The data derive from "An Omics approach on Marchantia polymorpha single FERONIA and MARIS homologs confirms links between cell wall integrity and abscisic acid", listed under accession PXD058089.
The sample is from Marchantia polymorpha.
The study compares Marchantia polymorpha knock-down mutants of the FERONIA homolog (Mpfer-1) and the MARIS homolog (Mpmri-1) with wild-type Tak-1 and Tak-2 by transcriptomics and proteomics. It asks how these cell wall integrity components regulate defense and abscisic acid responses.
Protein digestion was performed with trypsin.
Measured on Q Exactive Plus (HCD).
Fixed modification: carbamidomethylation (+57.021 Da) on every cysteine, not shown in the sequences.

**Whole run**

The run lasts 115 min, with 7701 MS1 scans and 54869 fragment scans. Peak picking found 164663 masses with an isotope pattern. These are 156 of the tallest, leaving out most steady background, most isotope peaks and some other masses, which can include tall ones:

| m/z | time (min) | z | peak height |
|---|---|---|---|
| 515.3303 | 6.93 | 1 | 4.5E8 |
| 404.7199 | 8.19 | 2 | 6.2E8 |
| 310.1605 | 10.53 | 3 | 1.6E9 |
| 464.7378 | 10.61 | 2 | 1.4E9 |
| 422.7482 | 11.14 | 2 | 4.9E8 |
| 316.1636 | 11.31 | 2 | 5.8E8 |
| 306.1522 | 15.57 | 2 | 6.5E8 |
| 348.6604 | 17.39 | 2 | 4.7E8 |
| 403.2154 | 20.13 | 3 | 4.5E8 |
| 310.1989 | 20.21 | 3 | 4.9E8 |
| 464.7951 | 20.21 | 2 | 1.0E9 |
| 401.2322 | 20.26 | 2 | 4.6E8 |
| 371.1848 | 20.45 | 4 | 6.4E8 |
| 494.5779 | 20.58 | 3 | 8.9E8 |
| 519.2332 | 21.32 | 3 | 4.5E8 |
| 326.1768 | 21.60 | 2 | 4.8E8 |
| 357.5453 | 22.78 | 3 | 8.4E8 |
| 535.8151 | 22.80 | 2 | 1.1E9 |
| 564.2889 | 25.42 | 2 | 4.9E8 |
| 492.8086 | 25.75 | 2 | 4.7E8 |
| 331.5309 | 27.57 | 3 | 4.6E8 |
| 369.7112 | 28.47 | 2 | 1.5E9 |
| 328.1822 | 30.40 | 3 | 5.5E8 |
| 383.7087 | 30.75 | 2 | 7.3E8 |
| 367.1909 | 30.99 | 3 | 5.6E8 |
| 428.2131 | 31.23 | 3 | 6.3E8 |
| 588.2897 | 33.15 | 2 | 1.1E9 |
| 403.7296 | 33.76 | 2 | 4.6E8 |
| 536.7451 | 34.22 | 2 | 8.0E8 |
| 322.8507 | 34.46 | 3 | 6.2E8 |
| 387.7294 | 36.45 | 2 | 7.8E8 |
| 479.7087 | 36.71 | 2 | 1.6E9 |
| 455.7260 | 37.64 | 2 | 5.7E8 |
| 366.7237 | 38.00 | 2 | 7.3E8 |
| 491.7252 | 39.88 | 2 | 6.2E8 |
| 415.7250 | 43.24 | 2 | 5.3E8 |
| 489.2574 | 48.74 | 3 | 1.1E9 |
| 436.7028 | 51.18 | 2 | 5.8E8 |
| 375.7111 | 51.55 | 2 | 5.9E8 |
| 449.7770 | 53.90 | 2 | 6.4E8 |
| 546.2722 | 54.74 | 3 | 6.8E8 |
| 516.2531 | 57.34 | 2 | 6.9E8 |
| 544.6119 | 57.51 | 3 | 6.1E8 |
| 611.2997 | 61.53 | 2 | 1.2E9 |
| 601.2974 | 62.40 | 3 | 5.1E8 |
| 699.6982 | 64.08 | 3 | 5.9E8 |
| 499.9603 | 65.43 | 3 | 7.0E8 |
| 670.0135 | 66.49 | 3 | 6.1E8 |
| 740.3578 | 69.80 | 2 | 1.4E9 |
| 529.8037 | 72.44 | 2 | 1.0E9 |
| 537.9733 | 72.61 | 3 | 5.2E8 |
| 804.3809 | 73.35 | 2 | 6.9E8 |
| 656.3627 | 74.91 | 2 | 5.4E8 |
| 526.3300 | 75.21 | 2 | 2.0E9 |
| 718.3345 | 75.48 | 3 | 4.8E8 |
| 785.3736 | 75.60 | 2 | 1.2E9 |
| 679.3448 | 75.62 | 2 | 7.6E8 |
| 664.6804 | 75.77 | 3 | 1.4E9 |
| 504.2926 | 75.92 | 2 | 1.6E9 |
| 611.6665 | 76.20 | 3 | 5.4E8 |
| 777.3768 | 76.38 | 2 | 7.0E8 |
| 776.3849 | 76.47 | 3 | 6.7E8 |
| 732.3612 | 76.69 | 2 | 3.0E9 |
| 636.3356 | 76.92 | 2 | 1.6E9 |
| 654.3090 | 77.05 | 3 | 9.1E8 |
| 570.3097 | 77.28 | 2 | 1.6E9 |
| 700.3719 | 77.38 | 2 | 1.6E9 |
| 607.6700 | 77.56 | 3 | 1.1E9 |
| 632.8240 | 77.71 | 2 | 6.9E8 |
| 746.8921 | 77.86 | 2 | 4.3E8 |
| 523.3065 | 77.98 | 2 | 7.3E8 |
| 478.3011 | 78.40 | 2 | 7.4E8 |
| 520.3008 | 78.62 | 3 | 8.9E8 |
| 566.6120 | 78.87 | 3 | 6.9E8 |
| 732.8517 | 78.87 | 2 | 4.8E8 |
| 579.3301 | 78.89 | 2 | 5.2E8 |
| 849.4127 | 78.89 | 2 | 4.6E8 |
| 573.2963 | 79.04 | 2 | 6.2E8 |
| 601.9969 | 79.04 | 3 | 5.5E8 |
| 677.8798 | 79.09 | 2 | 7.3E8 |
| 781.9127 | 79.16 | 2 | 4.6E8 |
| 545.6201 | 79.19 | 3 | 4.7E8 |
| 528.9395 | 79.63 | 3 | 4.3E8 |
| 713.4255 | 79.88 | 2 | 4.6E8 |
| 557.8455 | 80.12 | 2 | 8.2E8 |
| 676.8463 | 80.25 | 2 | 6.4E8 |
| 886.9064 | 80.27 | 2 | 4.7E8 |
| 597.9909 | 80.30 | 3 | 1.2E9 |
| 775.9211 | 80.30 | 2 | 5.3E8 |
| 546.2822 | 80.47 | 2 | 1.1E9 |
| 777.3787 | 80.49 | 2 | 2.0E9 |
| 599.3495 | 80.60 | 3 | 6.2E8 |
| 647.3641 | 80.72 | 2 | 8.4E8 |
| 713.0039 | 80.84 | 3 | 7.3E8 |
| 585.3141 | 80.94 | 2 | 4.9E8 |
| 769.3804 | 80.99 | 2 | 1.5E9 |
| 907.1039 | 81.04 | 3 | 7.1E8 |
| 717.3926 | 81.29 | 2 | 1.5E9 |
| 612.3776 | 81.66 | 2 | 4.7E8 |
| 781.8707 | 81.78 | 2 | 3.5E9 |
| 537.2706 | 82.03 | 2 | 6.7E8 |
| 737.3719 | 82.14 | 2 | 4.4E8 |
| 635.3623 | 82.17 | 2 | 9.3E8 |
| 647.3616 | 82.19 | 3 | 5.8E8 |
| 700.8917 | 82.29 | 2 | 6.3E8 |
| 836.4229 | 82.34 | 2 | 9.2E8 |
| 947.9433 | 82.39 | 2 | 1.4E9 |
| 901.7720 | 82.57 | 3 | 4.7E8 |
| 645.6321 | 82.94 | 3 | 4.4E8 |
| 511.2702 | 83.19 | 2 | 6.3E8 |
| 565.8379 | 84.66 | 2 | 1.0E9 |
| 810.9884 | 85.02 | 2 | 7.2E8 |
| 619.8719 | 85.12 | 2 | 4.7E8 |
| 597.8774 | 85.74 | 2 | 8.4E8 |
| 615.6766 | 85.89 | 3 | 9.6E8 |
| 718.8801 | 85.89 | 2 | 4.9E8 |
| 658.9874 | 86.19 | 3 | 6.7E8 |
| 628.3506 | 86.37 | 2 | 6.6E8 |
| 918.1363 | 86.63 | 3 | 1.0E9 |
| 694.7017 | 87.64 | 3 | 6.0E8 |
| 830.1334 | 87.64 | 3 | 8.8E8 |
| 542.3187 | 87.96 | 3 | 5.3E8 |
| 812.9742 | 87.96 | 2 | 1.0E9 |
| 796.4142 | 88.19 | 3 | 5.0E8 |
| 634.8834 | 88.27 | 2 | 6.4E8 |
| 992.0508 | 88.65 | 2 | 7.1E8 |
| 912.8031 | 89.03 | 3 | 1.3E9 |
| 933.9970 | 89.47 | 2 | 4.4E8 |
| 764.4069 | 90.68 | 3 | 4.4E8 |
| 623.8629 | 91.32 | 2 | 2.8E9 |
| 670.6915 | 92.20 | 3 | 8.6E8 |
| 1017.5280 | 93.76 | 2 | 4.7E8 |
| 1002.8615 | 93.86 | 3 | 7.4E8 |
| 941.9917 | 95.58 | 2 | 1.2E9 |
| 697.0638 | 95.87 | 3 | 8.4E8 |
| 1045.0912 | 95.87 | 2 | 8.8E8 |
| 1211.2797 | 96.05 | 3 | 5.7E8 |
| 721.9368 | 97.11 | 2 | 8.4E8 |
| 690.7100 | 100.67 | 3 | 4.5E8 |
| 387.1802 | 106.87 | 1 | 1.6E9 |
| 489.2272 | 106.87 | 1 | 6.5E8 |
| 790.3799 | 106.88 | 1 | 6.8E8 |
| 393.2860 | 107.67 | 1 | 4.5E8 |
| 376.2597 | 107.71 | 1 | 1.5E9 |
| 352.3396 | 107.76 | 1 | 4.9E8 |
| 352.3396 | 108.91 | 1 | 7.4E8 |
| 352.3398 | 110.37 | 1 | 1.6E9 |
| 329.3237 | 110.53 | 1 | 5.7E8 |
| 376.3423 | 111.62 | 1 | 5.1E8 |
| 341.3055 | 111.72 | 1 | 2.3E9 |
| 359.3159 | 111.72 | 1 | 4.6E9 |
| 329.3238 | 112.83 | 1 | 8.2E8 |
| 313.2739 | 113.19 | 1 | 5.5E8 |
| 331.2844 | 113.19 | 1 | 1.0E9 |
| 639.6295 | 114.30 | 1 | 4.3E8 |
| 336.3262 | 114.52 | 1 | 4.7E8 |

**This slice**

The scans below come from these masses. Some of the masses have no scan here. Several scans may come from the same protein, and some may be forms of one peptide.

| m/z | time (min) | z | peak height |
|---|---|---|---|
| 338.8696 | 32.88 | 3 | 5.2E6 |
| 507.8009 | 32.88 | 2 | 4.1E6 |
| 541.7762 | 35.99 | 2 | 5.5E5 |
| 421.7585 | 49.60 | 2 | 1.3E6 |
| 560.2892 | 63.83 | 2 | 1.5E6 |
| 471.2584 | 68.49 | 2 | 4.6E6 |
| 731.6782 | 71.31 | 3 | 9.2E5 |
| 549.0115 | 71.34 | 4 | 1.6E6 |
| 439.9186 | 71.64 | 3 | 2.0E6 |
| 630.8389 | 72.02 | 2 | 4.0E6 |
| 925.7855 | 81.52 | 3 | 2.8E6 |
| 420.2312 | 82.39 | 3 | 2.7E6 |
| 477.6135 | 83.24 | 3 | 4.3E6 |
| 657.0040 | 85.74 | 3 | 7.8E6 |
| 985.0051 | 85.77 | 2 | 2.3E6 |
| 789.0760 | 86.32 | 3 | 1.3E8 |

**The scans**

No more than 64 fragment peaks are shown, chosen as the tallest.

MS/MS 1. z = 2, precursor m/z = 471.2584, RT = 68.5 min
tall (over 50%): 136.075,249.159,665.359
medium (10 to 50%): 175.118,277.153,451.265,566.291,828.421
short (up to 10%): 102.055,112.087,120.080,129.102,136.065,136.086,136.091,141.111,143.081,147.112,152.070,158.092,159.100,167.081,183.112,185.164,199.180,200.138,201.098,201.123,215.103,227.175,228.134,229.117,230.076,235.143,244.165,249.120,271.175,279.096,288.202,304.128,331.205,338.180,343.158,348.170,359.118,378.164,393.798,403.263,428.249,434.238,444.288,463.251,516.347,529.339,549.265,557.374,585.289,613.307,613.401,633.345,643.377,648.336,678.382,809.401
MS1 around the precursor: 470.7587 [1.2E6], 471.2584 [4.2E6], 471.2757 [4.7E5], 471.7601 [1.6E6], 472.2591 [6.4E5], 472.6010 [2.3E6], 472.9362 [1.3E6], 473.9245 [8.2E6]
Marked peaks:
y1	175.118
y2	288.202
y3	451.265
y4	566.291
y5	665.359
y6	828.421
b2	277.153
y1-NH3	158.092
y2-NH3	271.175
y3-NH3	434.238
y4-NH3	549.265
y5-NH3	648.336
a2	249.159
VD internal	215.103
DY internal	279.096
YVD internal	378.164
imm. R-NH3	112.087
imm. Y	136.075
Proposed peptide: LYVDYLR
Estimated probability: 99%
Protein: Conserved oligomeric Golgi complex subunit 4 (AXG93_1774s1140, A0A176W1R8)

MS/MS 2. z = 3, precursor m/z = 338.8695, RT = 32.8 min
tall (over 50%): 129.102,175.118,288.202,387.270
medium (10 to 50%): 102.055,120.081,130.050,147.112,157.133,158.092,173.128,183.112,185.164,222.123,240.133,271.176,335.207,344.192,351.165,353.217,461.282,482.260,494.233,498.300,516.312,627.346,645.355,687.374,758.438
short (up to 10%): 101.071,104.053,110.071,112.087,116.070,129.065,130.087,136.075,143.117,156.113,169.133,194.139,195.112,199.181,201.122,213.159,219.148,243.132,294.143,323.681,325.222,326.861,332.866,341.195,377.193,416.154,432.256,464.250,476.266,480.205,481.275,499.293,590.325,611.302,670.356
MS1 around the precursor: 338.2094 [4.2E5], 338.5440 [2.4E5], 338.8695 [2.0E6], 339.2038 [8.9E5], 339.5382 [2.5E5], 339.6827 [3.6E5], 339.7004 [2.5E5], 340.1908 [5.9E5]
Marked peaks:
y1	175.118
y2	288.202
y3	387.270
y3++	194.139
y4	516.312
y5	645.355
y6	758.438
y1-NH3	158.092
y2-NH3	271.176
y4-H2O	498.300
y5-H2O	627.346
b2-NH3	240.133
b2-H2O++	120.081
b3-NH3	353.217
b4-H2O	481.275
b4-NH3	482.260
b5-NH3	611.302
a1	101.071
p-H2O+++	332.866
VI-CO internal	185.164
VI internal	213.159
LE internal	243.132
imm. E	102.055
imm. R-NH3	112.087
Proposed peptide: QKLEEVIR
Estimated probability: 99%
Protein: Conserved oligomeric Golgi complex subunit 4 (AXG93_1774s1140, A0A176W1R8)

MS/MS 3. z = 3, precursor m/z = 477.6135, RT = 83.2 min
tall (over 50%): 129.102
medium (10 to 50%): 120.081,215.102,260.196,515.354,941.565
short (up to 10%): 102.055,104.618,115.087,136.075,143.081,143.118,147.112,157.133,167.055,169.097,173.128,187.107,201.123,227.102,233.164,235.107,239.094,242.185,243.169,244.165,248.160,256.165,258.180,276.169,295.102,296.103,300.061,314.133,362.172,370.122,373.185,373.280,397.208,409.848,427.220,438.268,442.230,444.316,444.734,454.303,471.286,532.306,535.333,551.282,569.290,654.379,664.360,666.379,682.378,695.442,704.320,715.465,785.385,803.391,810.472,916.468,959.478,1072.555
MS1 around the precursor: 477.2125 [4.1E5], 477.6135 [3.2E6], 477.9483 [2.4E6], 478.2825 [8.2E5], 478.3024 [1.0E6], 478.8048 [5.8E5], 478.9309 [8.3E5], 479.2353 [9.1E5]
Marked peaks:
y2	260.196
y3	373.280
y4	444.316
y5	515.354
y5++	258.180
y7	715.465
y9	941.565
y9++	471.286
y10++	535.333
y12++	666.379
b2	215.102
b3	362.172
b7	803.391
b8	916.468
y2-H2O	242.185
y2-NH3	243.169
b7-H2O	785.385
a2	187.107
IAA internal	256.165
PES internal	314.133
PESI internal	427.220
KPES internal	442.230
PESIAA internal	569.290
imm. E	102.055
imm. F	120.081
Proposed peptide: VDFKPESIAALKL
Estimated probability: 99%
Protein: Conserved oligomeric Golgi complex subunit 4 (AXG93_1774s1140, A0A176W1R8)

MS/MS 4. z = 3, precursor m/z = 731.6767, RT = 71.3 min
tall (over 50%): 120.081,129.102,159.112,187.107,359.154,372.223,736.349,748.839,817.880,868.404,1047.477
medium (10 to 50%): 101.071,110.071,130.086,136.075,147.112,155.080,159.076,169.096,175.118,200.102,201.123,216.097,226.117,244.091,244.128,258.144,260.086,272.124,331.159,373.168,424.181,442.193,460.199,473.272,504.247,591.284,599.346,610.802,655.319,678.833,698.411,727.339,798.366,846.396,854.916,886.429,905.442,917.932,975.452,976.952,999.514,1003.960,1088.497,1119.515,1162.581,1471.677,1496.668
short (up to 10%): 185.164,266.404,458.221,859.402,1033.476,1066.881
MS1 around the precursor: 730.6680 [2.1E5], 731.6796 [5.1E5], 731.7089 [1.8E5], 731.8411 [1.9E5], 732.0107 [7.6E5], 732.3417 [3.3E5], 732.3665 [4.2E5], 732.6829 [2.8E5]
Marked peaks:
y1	147.112
y3	372.223
y4	473.272
y7	886.429
y8	999.514
y9	1162.581
y11++	678.833
y12	1471.677
y12++	736.349
y13++	817.880
y14++	868.404
y15++	917.932
y16++	975.452
y17++	1003.960
y18++	1047.477
b2	187.107
b3	244.128
b4	359.154
b5	458.221
y1-H2O	129.102
y1-NH3	130.086
y2-NH3	258.144
y12-H2O++	727.339
y14-H2O++	859.402
b2-H2O	169.096
b3-H2O	226.117
a2	159.112
a4	331.159
VT internal	201.123
SGD internal	260.086
GDV internal	272.124
GDVT internal	373.168
imm. Q	101.071
imm. H	110.071
imm. F	120.081
imm. Y	136.075
Proposed peptide: VSGDVTYN[+0.9840]GHYLHEFTPQK
Estimated probability: 99%
Protein: ABC transporter domain-containing protein (AXG93_673s1320, A0A176WKS9)

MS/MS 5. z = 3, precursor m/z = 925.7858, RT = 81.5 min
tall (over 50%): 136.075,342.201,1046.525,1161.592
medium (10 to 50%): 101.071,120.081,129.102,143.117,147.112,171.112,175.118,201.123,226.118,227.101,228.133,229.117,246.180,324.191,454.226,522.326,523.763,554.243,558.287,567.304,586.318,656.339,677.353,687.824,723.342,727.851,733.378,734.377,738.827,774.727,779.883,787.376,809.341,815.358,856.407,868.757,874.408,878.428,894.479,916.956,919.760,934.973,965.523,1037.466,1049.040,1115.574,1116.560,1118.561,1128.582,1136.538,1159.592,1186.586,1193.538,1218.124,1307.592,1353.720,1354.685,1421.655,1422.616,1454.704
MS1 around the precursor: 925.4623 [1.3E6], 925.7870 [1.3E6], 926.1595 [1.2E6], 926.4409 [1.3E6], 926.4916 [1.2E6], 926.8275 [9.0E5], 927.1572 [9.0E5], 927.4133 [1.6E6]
Marked peaks:
y1	147.112
y2	246.180
y4	522.326
y8	894.479
y9	965.523
y10	1128.582
y12	1353.720
y12++	677.353
y13++	734.377
b6	787.376
b7	874.408
b8	1037.466
b9	1136.538
b10	1193.538
b11	1307.592
b12	1421.655
y1-H2O	129.102
y21-H2O++	1186.586
b7-H2O	856.407
b14-NH3++	815.358
p-NH3+++	919.760
imm. Q	101.071
imm. Y	136.075
Proposed peptide: RLDECLSYVGNNPQYADSAVYLVK as its M+1 isotope
Estimated probability: 90%
Alternatives: RLDECLSYVGNN[+0.9840]PQYADSAVYLVK [5%]
Either deamidation, or the instrument picked a heavier isotope.
Protein: Conserved oligomeric Golgi complex subunit 3 (AXG93_4022s1100, A0A176VZ63)

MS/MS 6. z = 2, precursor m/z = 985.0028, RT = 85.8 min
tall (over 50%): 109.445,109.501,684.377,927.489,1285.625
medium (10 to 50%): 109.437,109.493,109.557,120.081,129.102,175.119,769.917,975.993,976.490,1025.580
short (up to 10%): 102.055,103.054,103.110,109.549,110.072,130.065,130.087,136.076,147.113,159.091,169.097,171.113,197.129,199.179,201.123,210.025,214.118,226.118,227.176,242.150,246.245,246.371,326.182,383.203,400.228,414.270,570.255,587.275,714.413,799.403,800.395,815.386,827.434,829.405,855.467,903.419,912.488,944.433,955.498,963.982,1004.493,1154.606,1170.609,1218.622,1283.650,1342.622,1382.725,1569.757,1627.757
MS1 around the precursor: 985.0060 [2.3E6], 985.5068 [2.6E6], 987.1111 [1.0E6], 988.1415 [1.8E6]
Marked peaks:
y1	175.119
y4	400.228
y8	684.377
y9	799.403
y10	912.488
y11	1025.580
y12	1154.606
y13	1283.650
y14	1382.725
y15++	769.917
y16++	827.434
y18++	927.489
b5	587.275
b7	815.386
b8	944.433
b10	1170.609
b11	1285.625
b12	1342.622
b15	1569.757
y3-NH3	326.182
y4-NH3	383.203
b5-NH3	570.255
p-H2O++	975.993
p-NH3++	976.490
PA internal	169.097
AV internal	171.113
IL-CO internal	199.179
SL internal	201.123
GPA internal	226.118
IL internal	227.176
imm. E	102.055
Proposed peptide: DSLDRVEEILDGGAVGPAR
Estimated probability: 99%
Protein: ABC transporter domain-containing protein (AXG93_673s1320, A0A176WKS9)

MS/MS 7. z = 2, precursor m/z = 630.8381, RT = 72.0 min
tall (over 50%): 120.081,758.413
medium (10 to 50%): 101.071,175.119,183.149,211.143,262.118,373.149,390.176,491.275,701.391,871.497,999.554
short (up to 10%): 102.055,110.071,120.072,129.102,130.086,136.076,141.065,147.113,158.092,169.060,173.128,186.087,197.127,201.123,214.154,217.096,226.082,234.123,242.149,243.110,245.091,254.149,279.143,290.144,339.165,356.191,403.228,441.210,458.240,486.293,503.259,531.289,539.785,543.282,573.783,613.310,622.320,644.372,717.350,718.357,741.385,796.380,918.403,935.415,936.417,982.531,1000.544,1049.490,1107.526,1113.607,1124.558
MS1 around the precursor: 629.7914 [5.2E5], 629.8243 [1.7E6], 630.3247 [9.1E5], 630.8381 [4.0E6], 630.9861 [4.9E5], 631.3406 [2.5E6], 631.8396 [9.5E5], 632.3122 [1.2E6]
Marked peaks:
y1	175.119
y2	290.144
y3	403.228
y4	531.289
y5	644.372
y6	701.391
y7	758.413
y8	871.497
y9	999.554
y10	1113.607
b2	262.118
b3	390.176
b4	503.259
y1-NH3	158.092
y7-NH3	741.385
y9-NH3	982.531
y9-H2O++	491.275
b2-NH3	245.091
b3-NH3	373.149
a2	234.123
p-NH3++	622.320
QL-CO internal	214.154
QL internal	242.149
NQ internal	243.110
NQL internal	356.191
imm. Q	101.071
imm. F	120.081
Proposed peptide: FNQLGGLQLDR
Estimated probability: 99%
Protein: Conserved oligomeric Golgi complex subunit 4 (AXG93_1774s1140, A0A176W1R8)

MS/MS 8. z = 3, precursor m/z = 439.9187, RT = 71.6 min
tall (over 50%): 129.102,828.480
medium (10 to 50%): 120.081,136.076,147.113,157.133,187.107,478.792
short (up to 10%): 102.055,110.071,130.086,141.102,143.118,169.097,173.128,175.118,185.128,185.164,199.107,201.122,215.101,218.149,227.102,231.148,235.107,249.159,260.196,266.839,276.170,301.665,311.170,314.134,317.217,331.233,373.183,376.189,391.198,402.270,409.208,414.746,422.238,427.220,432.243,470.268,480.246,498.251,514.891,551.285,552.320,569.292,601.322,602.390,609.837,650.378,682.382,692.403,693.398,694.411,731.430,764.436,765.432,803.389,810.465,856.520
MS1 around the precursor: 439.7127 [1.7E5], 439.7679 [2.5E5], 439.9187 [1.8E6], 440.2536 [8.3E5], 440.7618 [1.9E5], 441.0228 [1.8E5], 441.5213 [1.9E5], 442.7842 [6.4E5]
Relative to scan 3, the neutral mass is about 113.08 Da lighter. Shared peaks include that scan's b2 and b7. Moved by the same mass: that scan's y2 to 147.113 (y1 here), y3 to 260.196 (y2 here), y4 to 331.233 (y3 here), y5 to 402.270 (y4 here), y7 to 602.390 (y6 here).
Marked peaks:
y1	147.113
y2	260.196
y3	331.233
y4	402.270
y6	602.390
y7	731.430
y8	828.480
y8++	414.746
y9++	478.792
y10++	552.320
y11++	609.837
b2	215.101
b7	803.389
y1-H2O	129.102
y1-NH3	130.086
y8-H2O	810.465
y11-NH3++	601.322
a2	187.107
PES internal	314.134
DFK internal	391.198
PESI internal	427.220
PESIA internal	498.251
PESIAA internal	569.292
imm. E	102.055
imm. F	120.081
Proposed peptide: VDFKPESIAALK
Estimated probability: 99%
Protein: Conserved oligomeric Golgi complex subunit 4 (AXG93_1774s1140, A0A176W1R8)

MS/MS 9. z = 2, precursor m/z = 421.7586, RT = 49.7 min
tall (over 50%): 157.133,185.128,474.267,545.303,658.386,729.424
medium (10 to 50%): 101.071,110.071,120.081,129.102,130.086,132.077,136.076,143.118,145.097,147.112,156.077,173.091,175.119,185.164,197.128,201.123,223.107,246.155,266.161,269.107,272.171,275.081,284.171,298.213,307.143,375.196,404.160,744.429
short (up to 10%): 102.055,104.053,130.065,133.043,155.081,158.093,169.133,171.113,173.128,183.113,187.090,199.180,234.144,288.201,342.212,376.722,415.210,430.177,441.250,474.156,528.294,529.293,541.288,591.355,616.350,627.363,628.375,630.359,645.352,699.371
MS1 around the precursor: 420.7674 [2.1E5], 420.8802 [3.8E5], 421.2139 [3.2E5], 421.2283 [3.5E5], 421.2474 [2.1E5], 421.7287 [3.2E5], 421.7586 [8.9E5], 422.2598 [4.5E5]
Marked peaks:
y1	175.119
y2	246.155
y3	375.196
y4	474.267
y5	545.303
y6	658.386
y7	729.424
b2	185.128
b3	298.213
y1-NH3	158.093
a2	157.133
AV-CO internal	143.118
AV internal	171.113
imm. E	102.055
Proposed peptide: LALAVEAR
Estimated probability: 99%
Protein: Conserved oligomeric Golgi complex subunit 4 (AXG93_1774s1140, A0A176W1R8)

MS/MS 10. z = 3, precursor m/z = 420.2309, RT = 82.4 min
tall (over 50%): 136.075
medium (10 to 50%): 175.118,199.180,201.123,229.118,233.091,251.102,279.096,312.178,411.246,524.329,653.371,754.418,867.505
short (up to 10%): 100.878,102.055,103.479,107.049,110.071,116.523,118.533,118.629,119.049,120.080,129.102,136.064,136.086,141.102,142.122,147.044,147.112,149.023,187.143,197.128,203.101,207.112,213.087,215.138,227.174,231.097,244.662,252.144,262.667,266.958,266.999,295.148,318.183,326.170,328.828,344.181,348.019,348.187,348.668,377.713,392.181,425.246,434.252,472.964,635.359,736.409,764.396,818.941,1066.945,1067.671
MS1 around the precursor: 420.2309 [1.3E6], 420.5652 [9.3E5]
Marked peaks:
y1	175.118
y2	312.178
y3	411.246
y4	524.329
y4++	262.667
y5	653.371
y6	754.418
y6++	377.713
y7	867.505
y7++	434.252
b2	279.096
b3	392.181
y2-NH3	295.148
y5-H2O	635.359
y5-H2O++	318.183
y6-H2O	736.409
y7-H2O++	425.246
a2	251.102
LT-CO internal	187.143
LT-H2O internal	197.128
LL-CO internal	199.180
DL-CO internal	201.123
TE-CO internal	203.101
TE-H2O internal	213.087
LT internal	215.138
LL internal	227.174
DL internal	229.118
TE internal	231.097
LTE-H2O internal	326.170
LTE internal	344.181
imm. E	102.055
imm. H	110.071
imm. Y	136.075
Proposed peptide: YDLLTELVHR
Estimated probability: 99%
Protein: ABC transporter domain-containing protein (AXG93_673s1320, A0A176WKS9)

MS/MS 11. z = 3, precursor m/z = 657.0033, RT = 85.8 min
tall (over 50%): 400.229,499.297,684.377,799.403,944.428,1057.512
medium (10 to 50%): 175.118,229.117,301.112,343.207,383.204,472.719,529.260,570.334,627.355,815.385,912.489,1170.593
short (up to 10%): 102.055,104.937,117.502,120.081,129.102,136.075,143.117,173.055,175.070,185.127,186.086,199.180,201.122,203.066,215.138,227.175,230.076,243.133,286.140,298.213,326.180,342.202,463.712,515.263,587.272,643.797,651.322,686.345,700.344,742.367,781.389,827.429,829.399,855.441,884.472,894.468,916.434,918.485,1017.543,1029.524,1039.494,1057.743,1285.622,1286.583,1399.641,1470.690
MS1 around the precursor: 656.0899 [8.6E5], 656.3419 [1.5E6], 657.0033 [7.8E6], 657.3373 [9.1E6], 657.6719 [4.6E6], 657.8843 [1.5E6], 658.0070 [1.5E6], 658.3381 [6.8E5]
Same neutral mass as scan 6, in a different charge state and at about the same time. Recurring here: scan 6's b10, b11, y1, y4, y8, y9, y10 and y16++.
Marked peaks:
y1	175.118
y3	343.207
y4	400.229
y5	499.297
y6	570.334
y7	627.355
y8	684.377
y9	799.403
y10	912.489
y16++	827.429
b2	203.066
b5	587.272
b6	686.345
b7	815.385
b8	944.428
b8++	472.719
b9	1057.512
b9++	529.260
b10	1170.593
b11	1285.622
b14	1470.690
y3-NH3	326.180
y4-NH3	383.204
y9-H2O	781.389
y10-H2O	894.468
y18-H2O++	918.485
b8-H2O++	463.712
b9-H2O	1039.494
a2	175.070
a8	916.434
a9	1029.524
p-NH3+++	651.322
DG internal	173.055
GGA internal	186.086
IL-CO internal	199.180
SL internal	201.122
EI-CO internal	215.138
IL internal	227.175
LD internal	229.117
DGG internal	230.076
EI internal	243.133
LDG internal	286.140
DGGA internal	301.112
ILD internal	342.202
imm. E	102.055
Proposed peptide: DSLDRVEEILDGGAVGPAR
Estimated probability: 99%
Protein: ABC transporter domain-containing protein (AXG93_673s1320, A0A176WKS9)

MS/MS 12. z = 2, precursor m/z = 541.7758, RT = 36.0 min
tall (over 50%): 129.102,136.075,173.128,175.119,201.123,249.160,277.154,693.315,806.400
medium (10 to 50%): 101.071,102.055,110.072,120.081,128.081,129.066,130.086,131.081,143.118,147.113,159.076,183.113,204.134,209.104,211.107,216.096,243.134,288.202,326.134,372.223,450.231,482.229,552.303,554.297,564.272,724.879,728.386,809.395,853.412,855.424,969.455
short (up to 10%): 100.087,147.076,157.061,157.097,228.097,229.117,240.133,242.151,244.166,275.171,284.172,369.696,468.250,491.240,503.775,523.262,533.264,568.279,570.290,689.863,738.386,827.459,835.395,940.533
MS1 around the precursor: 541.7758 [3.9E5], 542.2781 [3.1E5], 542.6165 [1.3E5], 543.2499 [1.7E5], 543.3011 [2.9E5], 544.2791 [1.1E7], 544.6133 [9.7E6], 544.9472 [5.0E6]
Marked peaks:
y1	175.119
y4	450.231
y5	564.272
y6	693.315
y7	806.400
y8	969.455
b2	277.154
b3-H2O	372.223
a2	249.160
p-NH3++	533.264
imm. E	102.055
imm. Y	136.075
Proposed peptide: LYLENSSTR
Estimated probability: 99%
Protein: Conserved oligomeric Golgi complex subunit 3 (AXG93_4022s1100, A0A176VZ63)

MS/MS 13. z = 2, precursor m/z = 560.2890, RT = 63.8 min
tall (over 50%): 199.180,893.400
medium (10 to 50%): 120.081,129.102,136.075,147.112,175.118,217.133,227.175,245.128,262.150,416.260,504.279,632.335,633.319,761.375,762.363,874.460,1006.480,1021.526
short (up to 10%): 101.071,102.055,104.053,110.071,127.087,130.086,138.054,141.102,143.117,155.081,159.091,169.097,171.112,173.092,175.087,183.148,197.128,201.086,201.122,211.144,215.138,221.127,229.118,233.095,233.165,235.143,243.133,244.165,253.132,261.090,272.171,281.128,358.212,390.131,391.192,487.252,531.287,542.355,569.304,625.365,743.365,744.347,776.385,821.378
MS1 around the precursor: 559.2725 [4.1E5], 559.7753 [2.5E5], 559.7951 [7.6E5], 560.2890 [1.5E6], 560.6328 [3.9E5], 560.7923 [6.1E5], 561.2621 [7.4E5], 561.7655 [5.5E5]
Marked peaks:
y1	175.118
y2	262.150
y3	391.192
y4	504.279
y5	633.319
y6	762.363
y7	893.400
y8	1006.480
b2	227.175
b3	358.212
b4	487.252
y2-NH3	245.128
y6-H2O	744.347
a2	199.180
EL-CO internal	215.138
ME-CO internal	233.095
EL internal	243.133
ME internal	261.090
MEE internal	390.131
imm. E	102.055
imm. M	104.053
Proposed peptide: IIMEELESR
Estimated probability: 99%
Protein: Conserved oligomeric Golgi complex subunit 3 (AXG93_4022s1100, A0A176VZ63)

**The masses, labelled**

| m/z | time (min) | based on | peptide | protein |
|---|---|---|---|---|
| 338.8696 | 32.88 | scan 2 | QKLEEVIR | Conserved oligomeric Golgi complex subunit 4 (A0A176W1R8) |
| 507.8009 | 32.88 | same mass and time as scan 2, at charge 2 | QKLEEVIR | Conserved oligomeric Golgi complex subunit 4 (A0A176W1R8) |
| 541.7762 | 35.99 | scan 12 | LYLENSSTR | Conserved oligomeric Golgi complex subunit 3 (A0A176VZ63) |
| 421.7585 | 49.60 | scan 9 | LALAVEAR | Conserved oligomeric Golgi complex subunit 4 (A0A176W1R8) |
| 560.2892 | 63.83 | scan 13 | IIMEELESR | Conserved oligomeric Golgi complex subunit 3 (A0A176VZ63) |
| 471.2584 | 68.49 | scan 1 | LYVDYLR | Conserved oligomeric Golgi complex subunit 4 (A0A176W1R8) |
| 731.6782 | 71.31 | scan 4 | VSGDVTYN[+0.9840]GHYLHEFTPQK | ABC transporter domain-containing protein (A0A176WKS9) |
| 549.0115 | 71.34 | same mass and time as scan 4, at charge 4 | VSGDVTYN[+0.9840]GHYLHEFTPQK | ABC transporter domain-containing protein (A0A176WKS9) |
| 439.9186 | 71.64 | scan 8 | VDFKPESIAALK | Conserved oligomeric Golgi complex subunit 4 (A0A176W1R8) |
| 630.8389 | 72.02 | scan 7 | FNQLGGLQLDR | Conserved oligomeric Golgi complex subunit 4 (A0A176W1R8) |
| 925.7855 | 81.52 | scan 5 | RLDECLSYVGNNPQYADSAVYLVK as its M+1 isotope | Conserved oligomeric Golgi complex subunit 3 (A0A176VZ63) |
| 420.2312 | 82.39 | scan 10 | YDLLTELVHR | ABC transporter domain-containing protein (A0A176WKS9) |
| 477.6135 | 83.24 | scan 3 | VDFKPESIAALKL | Conserved oligomeric Golgi complex subunit 4 (A0A176W1R8) |
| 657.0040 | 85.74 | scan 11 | DSLDRVEEILDGGAVGPAR | ABC transporter domain-containing protein (A0A176WKS9) |
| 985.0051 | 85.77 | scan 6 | DSLDRVEEILDGGAVGPAR | ABC transporter domain-containing protein (A0A176WKS9) |
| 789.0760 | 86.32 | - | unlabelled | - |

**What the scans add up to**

- Scans 1, 2, 3, 7, 8 and 9: 6 peptides of Conserved oligomeric Golgi complex subunit 4 (AXG93_1774s1140, A0A176W1R8). These scans cover residues 168-175, 178-185, 209-215, 636-646 and 713-725 of its 725 residues.
- Scans 4, 6, 10 and 11: 3 peptides of ABC transporter domain-containing protein (AXG93_673s1320, A0A176WKS9). These scans cover residues 235-253, 287-296 and 886-904 of its 1498 residues.
- Scans 5, 12 and 13: 3 peptides of Conserved oligomeric Golgi complex subunit 3 (AXG93_4022s1100, A0A176VZ63). These scans cover residues 151-174, 239-247 and 662-670 of its 720 residues.